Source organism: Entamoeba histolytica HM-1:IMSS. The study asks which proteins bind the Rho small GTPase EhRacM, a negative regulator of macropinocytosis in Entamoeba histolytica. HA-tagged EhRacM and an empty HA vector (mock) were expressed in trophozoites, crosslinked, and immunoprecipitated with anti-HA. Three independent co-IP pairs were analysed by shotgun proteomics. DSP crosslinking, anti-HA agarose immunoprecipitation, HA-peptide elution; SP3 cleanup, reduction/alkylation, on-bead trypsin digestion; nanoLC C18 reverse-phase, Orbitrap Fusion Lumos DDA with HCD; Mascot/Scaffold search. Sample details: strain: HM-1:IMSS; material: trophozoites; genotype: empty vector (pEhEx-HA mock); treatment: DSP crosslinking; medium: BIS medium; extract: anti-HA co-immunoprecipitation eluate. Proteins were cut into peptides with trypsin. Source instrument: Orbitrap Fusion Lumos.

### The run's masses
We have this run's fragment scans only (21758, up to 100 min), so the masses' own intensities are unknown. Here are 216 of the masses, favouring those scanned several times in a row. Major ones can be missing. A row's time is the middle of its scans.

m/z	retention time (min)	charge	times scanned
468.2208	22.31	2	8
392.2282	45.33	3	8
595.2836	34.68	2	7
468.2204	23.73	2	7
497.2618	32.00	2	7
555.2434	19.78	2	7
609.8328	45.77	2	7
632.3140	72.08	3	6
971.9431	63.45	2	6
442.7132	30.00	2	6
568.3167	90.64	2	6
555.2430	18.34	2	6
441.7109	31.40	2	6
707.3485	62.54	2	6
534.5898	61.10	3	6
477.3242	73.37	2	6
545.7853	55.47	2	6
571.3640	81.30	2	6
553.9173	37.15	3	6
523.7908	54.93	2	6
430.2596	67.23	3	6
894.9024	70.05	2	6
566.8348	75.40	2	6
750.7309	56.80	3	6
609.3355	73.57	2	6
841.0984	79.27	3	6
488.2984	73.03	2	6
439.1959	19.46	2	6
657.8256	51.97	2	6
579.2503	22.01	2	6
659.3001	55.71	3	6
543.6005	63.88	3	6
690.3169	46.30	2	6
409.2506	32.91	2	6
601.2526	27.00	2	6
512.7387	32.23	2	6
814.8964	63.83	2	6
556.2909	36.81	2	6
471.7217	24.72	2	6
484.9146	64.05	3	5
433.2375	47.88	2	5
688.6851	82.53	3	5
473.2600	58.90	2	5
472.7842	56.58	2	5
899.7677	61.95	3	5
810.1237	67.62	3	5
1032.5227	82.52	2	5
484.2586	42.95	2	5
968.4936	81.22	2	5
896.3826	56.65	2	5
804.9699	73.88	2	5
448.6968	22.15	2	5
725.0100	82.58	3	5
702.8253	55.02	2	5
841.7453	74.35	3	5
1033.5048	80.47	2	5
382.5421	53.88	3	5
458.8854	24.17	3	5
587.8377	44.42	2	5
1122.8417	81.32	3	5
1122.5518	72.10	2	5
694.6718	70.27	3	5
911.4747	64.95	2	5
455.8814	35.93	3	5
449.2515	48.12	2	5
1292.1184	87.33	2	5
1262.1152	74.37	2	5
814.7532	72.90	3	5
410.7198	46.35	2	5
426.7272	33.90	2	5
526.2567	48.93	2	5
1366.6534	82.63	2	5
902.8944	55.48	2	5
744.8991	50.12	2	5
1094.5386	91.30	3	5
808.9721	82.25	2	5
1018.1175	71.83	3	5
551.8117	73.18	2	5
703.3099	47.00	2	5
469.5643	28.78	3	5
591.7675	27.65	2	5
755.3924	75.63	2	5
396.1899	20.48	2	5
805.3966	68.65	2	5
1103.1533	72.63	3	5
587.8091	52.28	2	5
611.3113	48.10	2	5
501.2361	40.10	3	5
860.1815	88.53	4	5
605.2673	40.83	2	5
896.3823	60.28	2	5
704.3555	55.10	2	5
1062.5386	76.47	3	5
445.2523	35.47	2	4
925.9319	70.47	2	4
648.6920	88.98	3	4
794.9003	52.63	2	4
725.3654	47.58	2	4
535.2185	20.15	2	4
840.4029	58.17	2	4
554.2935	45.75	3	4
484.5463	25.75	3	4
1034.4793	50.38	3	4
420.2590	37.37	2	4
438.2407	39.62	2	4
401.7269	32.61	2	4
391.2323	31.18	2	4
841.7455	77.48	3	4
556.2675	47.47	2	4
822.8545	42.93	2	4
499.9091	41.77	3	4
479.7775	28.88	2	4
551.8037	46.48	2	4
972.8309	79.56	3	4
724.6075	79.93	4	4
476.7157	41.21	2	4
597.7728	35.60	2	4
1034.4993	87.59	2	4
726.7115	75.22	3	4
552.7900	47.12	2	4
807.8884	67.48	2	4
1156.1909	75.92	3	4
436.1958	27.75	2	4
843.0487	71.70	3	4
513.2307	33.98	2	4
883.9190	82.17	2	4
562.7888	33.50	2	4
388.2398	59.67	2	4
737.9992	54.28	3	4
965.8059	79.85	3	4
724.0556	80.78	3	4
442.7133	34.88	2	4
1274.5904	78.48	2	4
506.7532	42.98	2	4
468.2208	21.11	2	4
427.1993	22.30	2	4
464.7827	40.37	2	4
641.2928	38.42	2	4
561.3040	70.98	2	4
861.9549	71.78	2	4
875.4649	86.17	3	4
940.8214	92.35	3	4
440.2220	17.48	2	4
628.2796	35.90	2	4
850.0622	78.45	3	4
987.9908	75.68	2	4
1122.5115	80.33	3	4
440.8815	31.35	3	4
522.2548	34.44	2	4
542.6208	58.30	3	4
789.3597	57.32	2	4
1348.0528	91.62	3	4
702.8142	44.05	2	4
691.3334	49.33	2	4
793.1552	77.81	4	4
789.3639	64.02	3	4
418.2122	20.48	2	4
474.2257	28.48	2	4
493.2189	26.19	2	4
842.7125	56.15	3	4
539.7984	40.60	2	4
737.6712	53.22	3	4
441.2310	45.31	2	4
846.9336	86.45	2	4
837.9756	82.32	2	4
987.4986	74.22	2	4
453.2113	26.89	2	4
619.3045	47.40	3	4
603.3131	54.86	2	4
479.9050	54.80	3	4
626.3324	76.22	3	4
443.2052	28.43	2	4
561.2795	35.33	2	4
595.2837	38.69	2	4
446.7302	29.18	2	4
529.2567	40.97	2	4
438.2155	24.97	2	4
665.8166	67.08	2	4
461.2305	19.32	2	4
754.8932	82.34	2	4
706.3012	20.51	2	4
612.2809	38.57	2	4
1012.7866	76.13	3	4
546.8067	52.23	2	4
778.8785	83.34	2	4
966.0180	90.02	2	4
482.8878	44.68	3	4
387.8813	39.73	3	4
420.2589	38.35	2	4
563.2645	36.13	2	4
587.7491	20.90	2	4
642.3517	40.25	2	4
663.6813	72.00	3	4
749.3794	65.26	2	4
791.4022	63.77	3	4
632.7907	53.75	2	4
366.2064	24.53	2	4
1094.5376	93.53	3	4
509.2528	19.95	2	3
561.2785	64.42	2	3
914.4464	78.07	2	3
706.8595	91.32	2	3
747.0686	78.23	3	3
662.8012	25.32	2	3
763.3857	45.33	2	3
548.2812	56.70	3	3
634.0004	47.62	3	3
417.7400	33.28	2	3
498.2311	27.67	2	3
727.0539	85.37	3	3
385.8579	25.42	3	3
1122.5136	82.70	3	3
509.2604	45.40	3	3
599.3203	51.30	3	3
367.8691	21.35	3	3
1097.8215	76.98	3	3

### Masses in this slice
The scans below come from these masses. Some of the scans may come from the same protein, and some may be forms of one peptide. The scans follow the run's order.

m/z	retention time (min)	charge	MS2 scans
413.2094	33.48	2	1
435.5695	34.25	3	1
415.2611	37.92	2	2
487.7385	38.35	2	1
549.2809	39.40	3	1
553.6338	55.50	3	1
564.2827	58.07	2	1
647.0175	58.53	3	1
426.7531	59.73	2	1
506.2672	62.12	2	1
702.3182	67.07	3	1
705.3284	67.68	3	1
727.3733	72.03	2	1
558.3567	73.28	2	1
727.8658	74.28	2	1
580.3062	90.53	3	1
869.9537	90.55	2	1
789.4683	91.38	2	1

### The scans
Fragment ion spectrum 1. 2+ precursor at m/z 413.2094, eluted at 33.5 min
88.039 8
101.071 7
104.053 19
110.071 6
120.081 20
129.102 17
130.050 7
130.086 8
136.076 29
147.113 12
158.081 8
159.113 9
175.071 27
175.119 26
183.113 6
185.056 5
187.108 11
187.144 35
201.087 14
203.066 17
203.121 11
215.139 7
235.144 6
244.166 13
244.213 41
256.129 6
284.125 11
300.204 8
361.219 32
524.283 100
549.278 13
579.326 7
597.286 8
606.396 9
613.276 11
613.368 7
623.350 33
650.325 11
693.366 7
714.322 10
Proposed peptide: DSVYSVR
Confidence: fairly high
Annotation: 88.039 (a1), 136.076 (Imm-Y), 159.113 (int(SV-CO)), 175.071 (a2), 175.119 (y1), 185.056 (b2-H2O), 187.108 (int(SV)), 203.066 (b2), 284.125 (b3-H2O), 361.219 (y3), 524.283 (y4), 623.350 (y5)

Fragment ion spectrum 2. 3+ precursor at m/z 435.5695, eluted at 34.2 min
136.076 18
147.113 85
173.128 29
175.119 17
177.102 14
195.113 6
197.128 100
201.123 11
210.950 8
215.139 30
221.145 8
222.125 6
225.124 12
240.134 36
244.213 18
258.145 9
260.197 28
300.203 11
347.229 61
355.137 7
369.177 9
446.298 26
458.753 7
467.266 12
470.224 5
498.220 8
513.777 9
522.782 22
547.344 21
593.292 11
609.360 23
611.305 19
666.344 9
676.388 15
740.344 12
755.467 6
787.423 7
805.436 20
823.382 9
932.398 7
Proposed peptide: EIEKEETVSIK
Confidence: high
Annotation: 147.113 (y1), 173.128 (int(TV-CO)), 201.123 (int(TV)), 215.139 (a2), 225.124 (b2-H2O), 240.134 (int(EK-H2O)), 258.145 (int(EK)), 260.197 (y2), 347.229 (y3), 446.298 (y4), 458.753 (y8-NH3^2+), 467.266 (y8^2+), 522.782 (y9-H2O^2+), 547.344 (y5), 611.305 (b5-H2O), 676.388 (y6), 740.344 (b6-H2O), 787.423 (y7-H2O), 805.436 (y7)

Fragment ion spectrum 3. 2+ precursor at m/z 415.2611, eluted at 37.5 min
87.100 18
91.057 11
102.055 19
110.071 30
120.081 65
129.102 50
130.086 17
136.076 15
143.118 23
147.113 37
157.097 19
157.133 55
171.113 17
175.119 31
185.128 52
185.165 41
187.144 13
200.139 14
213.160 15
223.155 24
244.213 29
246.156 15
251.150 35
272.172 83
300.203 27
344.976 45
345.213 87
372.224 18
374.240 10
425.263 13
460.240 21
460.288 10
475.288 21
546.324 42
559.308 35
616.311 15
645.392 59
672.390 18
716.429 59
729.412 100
Proposed peptide: IAVATNIK
Confidence: high
Annotation: 129.102 (y1-H2O), 130.086 (y1-NH3), 147.113 (y1), 157.133 (a2), 185.128 (b2), 374.240 (y3), 475.288 (y4), 546.324 (y5), 645.392 (y6), 716.429 (y7)

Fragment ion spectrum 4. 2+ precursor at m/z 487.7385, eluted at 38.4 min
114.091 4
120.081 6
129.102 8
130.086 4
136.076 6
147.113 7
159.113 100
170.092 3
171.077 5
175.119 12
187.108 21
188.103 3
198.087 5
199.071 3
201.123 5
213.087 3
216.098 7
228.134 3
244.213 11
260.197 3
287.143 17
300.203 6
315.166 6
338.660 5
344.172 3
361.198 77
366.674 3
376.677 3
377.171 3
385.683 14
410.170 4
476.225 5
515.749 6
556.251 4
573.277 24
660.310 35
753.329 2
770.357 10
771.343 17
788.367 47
Proposed peptide: SVQSPDWR
Confidence: high
Annotation: 159.113 (a2), 175.119 (y1), 187.108 (b2), 188.103 (int(QS-CO)), 198.087 (int(QS-H2O)), 213.087 (int(PD)), 216.098 (int(QS)), 228.134 (int(VQ)), 287.143 (y4^2+), 315.166 (b3), 344.172 (y2-NH3), 361.198 (y2), 385.683 (y6-H2O^2+), 476.225 (y3), 556.251 (y4-NH3), 573.277 (y4), 660.310 (y5), 770.357 (y6-H2O), 771.343 (y6-NH3), 788.367 (y6)

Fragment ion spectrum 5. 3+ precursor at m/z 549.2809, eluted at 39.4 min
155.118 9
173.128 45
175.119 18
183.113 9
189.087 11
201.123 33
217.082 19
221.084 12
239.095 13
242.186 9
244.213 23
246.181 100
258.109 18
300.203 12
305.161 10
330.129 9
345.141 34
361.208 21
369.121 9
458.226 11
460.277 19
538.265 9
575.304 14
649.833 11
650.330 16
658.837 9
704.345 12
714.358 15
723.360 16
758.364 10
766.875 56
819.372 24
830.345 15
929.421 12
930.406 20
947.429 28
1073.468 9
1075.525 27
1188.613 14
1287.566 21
Proposed peptide: LSEQLKQDEDVDVK
Confidence: high
Annotation: 173.128 (a2), 183.113 (b2-H2O), 189.087 (int(SE-CO)), 201.123 (b2), 217.082 (int(SE)), 242.186 (int(LK)), 246.181 (y2), 258.109 (int(EQ)), 330.129 (int(DVD)), 345.141 (int(SEQ)), 361.208 (y3), 458.226 (b4), 460.277 (y4), 538.265 (y9^2+), 575.304 (y5), 649.833 (y11-H2O^2+), 650.330 (y11-NH3^2+), 658.837 (y11^2+), 704.345 (y6), 714.358 (y12-H2O^2+), 723.360 (y12^2+), 758.364 (y13-NH3^2+), 766.875 (y13^2+), 819.372 (y7), 929.421 (y8-H2O), 930.406 (y8-NH3), 947.429 (y8), 1075.525 (y9), 1188.613 (y10)

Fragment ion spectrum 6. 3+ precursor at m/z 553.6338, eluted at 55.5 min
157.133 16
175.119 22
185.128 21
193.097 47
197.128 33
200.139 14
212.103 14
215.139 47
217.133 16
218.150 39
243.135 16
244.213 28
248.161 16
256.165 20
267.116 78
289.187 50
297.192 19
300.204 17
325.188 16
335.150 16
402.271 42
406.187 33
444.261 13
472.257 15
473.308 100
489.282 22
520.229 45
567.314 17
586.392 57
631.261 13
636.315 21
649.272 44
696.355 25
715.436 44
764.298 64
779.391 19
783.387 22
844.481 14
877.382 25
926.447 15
Proposed peptide: ELVKDETEEIALAAK
Confidence: high
Annotation: 200.139 (y2-H2O), 215.139 (a2), 218.150 (y2), 243.135 (b2), 256.165 (int(ALA)), 289.187 (y3), 402.271 (y4), 473.308 (y5), 567.314 (b5-H2O), 586.392 (y6), 696.355 (b6-H2O), 715.436 (y7), 844.481 (y8), 926.447 (b8-H2O)

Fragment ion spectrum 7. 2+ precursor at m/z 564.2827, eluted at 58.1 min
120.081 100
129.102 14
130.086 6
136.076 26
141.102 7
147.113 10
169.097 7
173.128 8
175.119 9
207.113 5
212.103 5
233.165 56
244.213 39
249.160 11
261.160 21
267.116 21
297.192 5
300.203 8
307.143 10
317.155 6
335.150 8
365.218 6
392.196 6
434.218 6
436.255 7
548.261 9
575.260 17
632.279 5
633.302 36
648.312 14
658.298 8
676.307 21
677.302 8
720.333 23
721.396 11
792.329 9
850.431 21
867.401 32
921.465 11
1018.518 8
Proposed peptide: FLFSPTQC(cam)K
Confidence: high
Annotation: 120.081 (Imm-F), 129.102 (y1-H2O), 130.086 (y1-NH3), 147.113 (y1), 233.165 (a2), 261.160 (b2), 307.143 (y2), 317.155 (y5^2+), 633.302 (y5), 720.333 (y6), 867.401 (y7)

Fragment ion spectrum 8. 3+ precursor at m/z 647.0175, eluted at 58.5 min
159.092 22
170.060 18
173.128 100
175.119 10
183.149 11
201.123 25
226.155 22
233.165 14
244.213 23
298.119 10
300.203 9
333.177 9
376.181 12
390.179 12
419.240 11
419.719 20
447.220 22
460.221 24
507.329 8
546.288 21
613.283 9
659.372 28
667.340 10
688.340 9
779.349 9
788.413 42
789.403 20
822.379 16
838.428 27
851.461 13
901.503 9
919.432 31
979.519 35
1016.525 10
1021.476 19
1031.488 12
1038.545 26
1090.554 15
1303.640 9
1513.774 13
Proposed peptide: SIPKPIASEDIELVNGEK
Confidence: high
Annotation: 173.128 (a2), 201.123 (b2), 226.155 (int(PK)), 333.177 (y3), 447.220 (y4), 507.329 (int(PKPIA)), 546.288 (y5), 613.283 (int(PIASED)), 659.372 (y6), 788.413 (y7), 901.503 (y8), 1016.525 (y9), 1038.545 (b10), 1303.640 (y12), 1513.774 (y14)

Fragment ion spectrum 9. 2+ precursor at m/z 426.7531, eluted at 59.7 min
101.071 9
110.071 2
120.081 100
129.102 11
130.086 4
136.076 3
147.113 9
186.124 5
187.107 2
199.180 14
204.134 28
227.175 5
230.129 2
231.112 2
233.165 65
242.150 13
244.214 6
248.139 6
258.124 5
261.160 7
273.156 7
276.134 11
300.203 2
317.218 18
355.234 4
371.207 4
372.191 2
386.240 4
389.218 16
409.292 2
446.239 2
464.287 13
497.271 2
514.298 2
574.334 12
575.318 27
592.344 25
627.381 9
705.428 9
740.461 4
Proposed peptide: FIQFIGK
Confidence: high
Annotation: 101.071 (Imm-Q), 120.081 (Imm-F), 129.102 (y1-H2O), 130.086 (y1-NH3), 147.113 (y1), 186.124 (y2-H2O), 187.107 (y2-NH3), 204.134 (y2), 233.165 (a2), 242.150 (int(IQ)), 248.139 (int(QF-CO)), 261.160 (b2), 276.134 (int(QF)), 317.218 (y3), 371.207 (b3-H2O), 372.191 (b3-NH3), 389.218 (b3), 446.239 (int(QFIG)), 464.287 (y4), 575.318 (y5-NH3), 592.344 (y5), 705.428 (y6)

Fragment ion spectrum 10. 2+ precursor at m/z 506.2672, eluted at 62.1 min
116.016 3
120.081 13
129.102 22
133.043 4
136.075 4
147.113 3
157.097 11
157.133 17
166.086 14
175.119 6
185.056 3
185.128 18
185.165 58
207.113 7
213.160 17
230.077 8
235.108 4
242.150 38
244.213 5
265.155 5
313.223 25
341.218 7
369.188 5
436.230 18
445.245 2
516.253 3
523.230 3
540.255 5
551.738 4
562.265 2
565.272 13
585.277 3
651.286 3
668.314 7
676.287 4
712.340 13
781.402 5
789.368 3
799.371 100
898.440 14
Proposed peptide: IVSFEGFGR
Confidence: high
Annotation: 120.081 (Imm-F), 175.119 (y1), 185.165 (a2), 207.113 (int(SF-CO)), 213.160 (b2), 235.108 (int(SF)), 436.230 (y4), 565.272 (y5), 712.340 (y6), 799.371 (y7), 898.440 (y8)

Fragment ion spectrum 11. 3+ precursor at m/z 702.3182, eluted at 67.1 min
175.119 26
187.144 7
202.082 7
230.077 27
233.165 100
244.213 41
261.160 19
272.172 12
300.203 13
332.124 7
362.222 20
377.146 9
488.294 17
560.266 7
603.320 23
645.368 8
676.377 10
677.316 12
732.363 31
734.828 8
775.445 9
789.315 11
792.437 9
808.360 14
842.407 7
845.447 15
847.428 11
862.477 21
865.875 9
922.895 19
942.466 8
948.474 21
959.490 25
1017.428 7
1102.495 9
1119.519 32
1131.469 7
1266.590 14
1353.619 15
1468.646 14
Proposed peptide: FINDFDSFC(cam)NLEDANKR
Confidence: high
Annotation: 175.119 (y1), 202.082 (int(ND-CO)), 230.077 (int(ND)), 233.165 (a2), 261.160 (b2), 377.146 (int(NDF)), 488.294 (y4), 560.266 (y9^2+), 603.320 (y5), 677.316 (y11^2+), 732.363 (y6), 734.828 (y12^2+), 808.360 (y13^2+), 845.447 (y7), 865.875 (y14^2+), 922.895 (y15^2+), 942.466 (y8-NH3), 959.490 (y8), 1102.495 (y9-NH3), 1119.519 (y9), 1266.590 (y10), 1353.619 (y11), 1468.646 (y12)
Probable co-eluting peptide: THSNFSDVENLSVQLYPR (3+, m/z 702.68): 272.172 (y2), 676.377 (y5), 775.445 (y6), 789.315 (b7), 862.477 (y7), 1017.428 (b9), 1131.469 (b10)

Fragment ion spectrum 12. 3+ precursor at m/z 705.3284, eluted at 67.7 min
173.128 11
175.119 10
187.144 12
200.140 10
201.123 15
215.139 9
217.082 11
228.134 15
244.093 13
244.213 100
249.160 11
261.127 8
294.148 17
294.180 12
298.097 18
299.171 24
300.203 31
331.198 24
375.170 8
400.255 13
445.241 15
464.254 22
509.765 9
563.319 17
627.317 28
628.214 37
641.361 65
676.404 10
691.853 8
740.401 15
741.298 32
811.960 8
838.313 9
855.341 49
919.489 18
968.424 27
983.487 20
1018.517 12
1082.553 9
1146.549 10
Proposed peptide: C(cam)HSENINLYNELYGLM(ox)K
Confidence: high
Annotation: 294.148 (y2), 298.097 (b2), 400.255 (y4-CH4SO), 464.254 (y4), 563.319 (y5-CH4SO), 627.317 (y5), 628.214 (b5), 676.404 (y6-CH4SO), 740.401 (y6), 741.298 (b6), 838.313 (b7-NH3), 855.341 (b7), 919.489 (y8-CH4SO), 968.424 (b8), 983.487 (y8), 1082.553 (y9-CH4SO), 1146.549 (y9)

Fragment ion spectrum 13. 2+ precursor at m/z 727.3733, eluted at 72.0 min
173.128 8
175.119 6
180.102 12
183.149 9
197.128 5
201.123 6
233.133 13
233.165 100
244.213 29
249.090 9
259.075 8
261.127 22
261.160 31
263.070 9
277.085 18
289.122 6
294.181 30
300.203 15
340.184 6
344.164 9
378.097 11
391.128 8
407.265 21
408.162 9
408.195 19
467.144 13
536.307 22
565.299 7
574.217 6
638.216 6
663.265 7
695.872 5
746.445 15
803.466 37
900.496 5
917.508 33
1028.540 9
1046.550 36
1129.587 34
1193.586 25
Proposed peptide: FIM(ox)ENGPIELFK
Confidence: high
Annotation: 233.133 (int(IM(ox)-CO)), 233.165 (a2), 249.090 (int(M(ox)E-CO)), 259.075 (int(M(ox)E-H2O)), 261.127 (int(IM(ox))), 261.160 (b2), 277.085 (int(M(ox)E)), 294.181 (y2), 340.184 (int(PIE)), 391.128 (int(M(ox)EN)), 407.265 (y3), 408.195 (b3), 536.307 (y4), 746.445 (y6), 803.466 (y7), 917.508 (y8), 1028.540 (y9-H2O), 1046.550 (y9), 1129.587 (y10-CH4SO), 1193.586 (y10)

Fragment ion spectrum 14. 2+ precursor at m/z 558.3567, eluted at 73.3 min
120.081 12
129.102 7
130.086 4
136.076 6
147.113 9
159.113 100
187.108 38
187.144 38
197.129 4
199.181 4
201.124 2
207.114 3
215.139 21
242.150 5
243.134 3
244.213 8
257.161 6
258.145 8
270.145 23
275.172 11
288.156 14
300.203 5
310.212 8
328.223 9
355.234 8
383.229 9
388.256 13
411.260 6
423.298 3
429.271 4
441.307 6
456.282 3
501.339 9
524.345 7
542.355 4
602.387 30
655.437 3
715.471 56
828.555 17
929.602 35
Proposed peptide: SVTIITLLQK
Confidence: high
Annotation: 129.102 (y1-H2O), 130.086 (y1-NH3), 147.113 (y1), 159.113 (a2), 187.108 (b2), 187.144 (int(TI-CO)), 197.129 (int(TI-H2O)), 201.124 (int(VT)), 215.139 (int(TI)), 242.150 (int(LQ)), 257.161 (y2-H2O), 258.145 (y2-NH3), 270.145 (b3-H2O), 275.172 (y2), 288.156 (b3), 310.212 (int(TII-H2O)), 328.223 (int(TII)), 355.234 (int(LLQ)), 383.229 (b4-H2O), 388.256 (y3), 429.271 (int(TIIT)), 441.307 (int(IITL)), 456.282 (int(TLLQ)), 501.339 (y4), 602.387 (y5), 715.471 (y6), 828.555 (y7), 929.602 (y8)

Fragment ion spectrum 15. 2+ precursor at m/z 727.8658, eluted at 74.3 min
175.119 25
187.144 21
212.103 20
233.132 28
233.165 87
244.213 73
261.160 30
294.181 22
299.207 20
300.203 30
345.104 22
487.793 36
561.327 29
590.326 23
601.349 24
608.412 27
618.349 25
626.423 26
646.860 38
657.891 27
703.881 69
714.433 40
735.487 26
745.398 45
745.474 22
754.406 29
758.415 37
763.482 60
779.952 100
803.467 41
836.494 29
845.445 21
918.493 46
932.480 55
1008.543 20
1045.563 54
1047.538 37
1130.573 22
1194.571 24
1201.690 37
Compared with scan 13, the neutral mass is about 0.99 Da heavier. Recurring here: scan 13's b2, y2 and y7. Moved by the same mass: that scan's y8 to 918.493, y9 to 1047.538, y10 to 1194.571.
Proposed peptide: FIM(ox)EN(deam)GPIELFK
Confidence: fairly high
Annotation: 233.165 (a2), 261.160 (b2), 294.181 (y2), 803.467 (y7), 918.493 (y8), 1047.538 (y9), 1130.573 (y10-CH4SO), 1194.571 (y10)

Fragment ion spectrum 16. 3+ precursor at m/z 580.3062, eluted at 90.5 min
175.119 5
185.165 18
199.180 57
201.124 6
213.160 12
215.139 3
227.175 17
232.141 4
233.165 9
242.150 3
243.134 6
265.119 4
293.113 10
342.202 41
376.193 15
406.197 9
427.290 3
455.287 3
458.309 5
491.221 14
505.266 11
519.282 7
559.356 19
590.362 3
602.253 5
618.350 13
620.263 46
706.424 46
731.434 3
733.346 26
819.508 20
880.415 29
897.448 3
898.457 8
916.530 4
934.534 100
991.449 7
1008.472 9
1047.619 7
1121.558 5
Proposed peptide: VLEYIIQFIEDNSR
Confidence: high
Annotation: 175.119 (y1), 185.165 (a2), 213.160 (b2), 215.139 (int(LE-CO)), 242.150 (int(IQ)), 243.134 (int(LE)), 265.119 (int(EY-CO)), 293.113 (int(EY)), 342.202 (b3), 376.193 (y3), 406.197 (int(LEY)), 491.221 (y4), 505.266 (b4), 519.282 (int(LEYI)), 602.253 (y5-H2O), 618.350 (b5), 620.263 (y5), 731.434 (b6), 733.346 (y6), 880.415 (y7), 991.449 (y8-NH3), 1008.472 (y8), 1121.558 (y9)
Probable co-eluting peptide: LIDIFTLLGR (2+, m/z 580.86): 227.175 (b2), 232.141 (y2), 455.287 (b4), 458.309 (y4), 559.356 (y5), 706.424 (y6), 819.508 (y7), 934.534 (y8), 1047.619 (y9)

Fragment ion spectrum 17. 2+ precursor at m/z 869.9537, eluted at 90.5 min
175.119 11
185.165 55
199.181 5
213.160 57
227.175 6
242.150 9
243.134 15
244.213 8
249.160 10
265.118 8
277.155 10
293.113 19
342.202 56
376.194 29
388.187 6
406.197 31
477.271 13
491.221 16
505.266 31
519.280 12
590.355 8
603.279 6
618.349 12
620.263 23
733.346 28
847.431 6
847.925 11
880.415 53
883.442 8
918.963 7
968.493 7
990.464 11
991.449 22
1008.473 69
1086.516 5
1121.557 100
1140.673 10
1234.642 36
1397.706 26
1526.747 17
Same neutral mass as scan 16, in a different charge state and at about the same time. The peaks in common include scan 16's y1, y3, y4, y5, y6, y7, y8 and y9.
Proposed peptide: VLEYIIQFIEDNSR
Confidence: high
Annotation: 175.119 (y1), 185.165 (a2), 199.181 (int(II-CO)), 213.160 (b2), 227.175 (int(II)), 242.150 (int(IQ)), 243.134 (int(LE)), 249.160 (int(YI-CO)), 265.118 (int(EY-CO)), 277.155 (int(YI)), 293.113 (int(EY)), 342.202 (b3), 376.194 (y3), 388.187 (int(LEY-H2O)), 406.197 (int(LEY)), 477.271 (a4), 491.221 (y4), 505.266 (b4), 519.280 (int(LEYI)), 590.355 (a5), 618.349 (b5), 620.263 (y5), 733.346 (y6), 880.415 (y7), 990.464 (y8-H2O), 991.449 (y8-NH3), 1008.473 (y8), 1121.557 (y9), 1234.642 (y10), 1397.706 (y11), 1526.747 (y12)

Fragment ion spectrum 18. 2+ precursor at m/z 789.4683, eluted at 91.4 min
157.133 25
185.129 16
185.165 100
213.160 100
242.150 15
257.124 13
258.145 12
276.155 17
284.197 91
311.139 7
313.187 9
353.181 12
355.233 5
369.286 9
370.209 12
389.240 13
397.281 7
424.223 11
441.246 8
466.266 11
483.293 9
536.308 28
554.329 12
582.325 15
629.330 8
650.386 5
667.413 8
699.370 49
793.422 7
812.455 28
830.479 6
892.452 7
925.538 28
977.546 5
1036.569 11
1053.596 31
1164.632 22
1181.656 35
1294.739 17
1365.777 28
Proposed peptide: VIAIQQLIYFIEK
Confidence: high
Annotation: 157.133 (int(IA-CO)), 185.129 (int(IA)), 185.165 (a2), 213.160 (b2), 242.150 (int(IQ)), 257.124 (int(QQ)), 258.145 (y2-H2O), 276.155 (y2), 284.197 (b3), 311.139 (int(YF)), 313.187 (int(AIQ)), 355.233 (int(QLI)), 369.286 (a4), 370.209 (int(IQQ)), 389.240 (y3), 397.281 (b4), 424.223 (int(IYF)), 441.246 (int(AIQQ)), 483.293 (int(IQQL)), 536.308 (y4), 582.325 (y9-H2O^2+), 699.370 (y5), 812.455 (y6), 925.538 (y7), 1036.569 (y8-NH3), 1053.596 (y8), 1164.632 (y9-NH3), 1181.656 (y9), 1294.739 (y10), 1365.777 (y11)

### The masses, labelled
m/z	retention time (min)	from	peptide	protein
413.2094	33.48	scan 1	DSVYSVR	HEAT repeat domain containing protein (C4LTQ2)
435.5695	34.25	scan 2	EIEKEETVSIK	HEAT repeat domain containing protein (C4LTQ2)
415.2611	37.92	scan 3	IAVATNIK	HEAT repeat domain containing protein (C4LTQ2)
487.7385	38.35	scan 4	SVQSPDWR	HEAT repeat domain containing protein (C4LTQ2)
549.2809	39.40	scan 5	LSEQLKQDEDVDVK	HEAT repeat domain containing protein (C4LTQ2)
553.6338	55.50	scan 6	ELVKDETEEIALAAK	HEAT repeat domain containing protein (C4LTQ2)
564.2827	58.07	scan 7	FLFSPTQC(cam)K	HEAT repeat domain containing protein (C4LTQ2)
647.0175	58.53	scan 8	SIPKPIASEDIELVNGEK	HEAT repeat domain containing protein (C4LTQ2)
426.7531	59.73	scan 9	FIQFIGK	HEAT repeat domain containing protein (C4LTQ2)
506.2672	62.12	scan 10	IVSFEGFGR	HEAT repeat domain containing protein (C4LTQ2)
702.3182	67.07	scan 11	FINDFDSFC(cam)NLEDANKR	HEAT repeat domain containing protein (C4LTQ2)
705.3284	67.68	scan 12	C(cam)HSENINLYNELYGLM(ox)K	HEAT repeat domain containing protein (C4LTQ2)
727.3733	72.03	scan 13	FIM(ox)ENGPIELFK	HEAT repeat domain containing protein (C4LTQ2)
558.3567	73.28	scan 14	SVTIITLLQK	HEAT repeat domain containing protein (C4LTQ2)
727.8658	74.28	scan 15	FIM(ox)EN(deam)GPIELFK	HEAT repeat domain containing protein (C4LTQ2)
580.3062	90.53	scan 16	VLEYIIQFIEDNSR	HEAT repeat domain containing protein (C4LTQ2)
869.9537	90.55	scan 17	VLEYIIQFIEDNSR	HEAT repeat domain containing protein (C4LTQ2)
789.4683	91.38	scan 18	VIAIQQLIYFIEK	HEAT repeat domain containing protein (C4LTQ2)

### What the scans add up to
- Scans 1, 2, 3, 4, 5, 6, 7, 8, 9, 10, 11, 12, 13, 14, 15, 16, 17 and 18: 16 peptides of HEAT repeat domain containing protein (EHI_050150, C4LTQ2). These scans cover residues 5-39, 52-60, 69-124, 230-236, 257-270, 283-289, 473-490, 610-617, 633-658 and 674-682 of its 683 residues.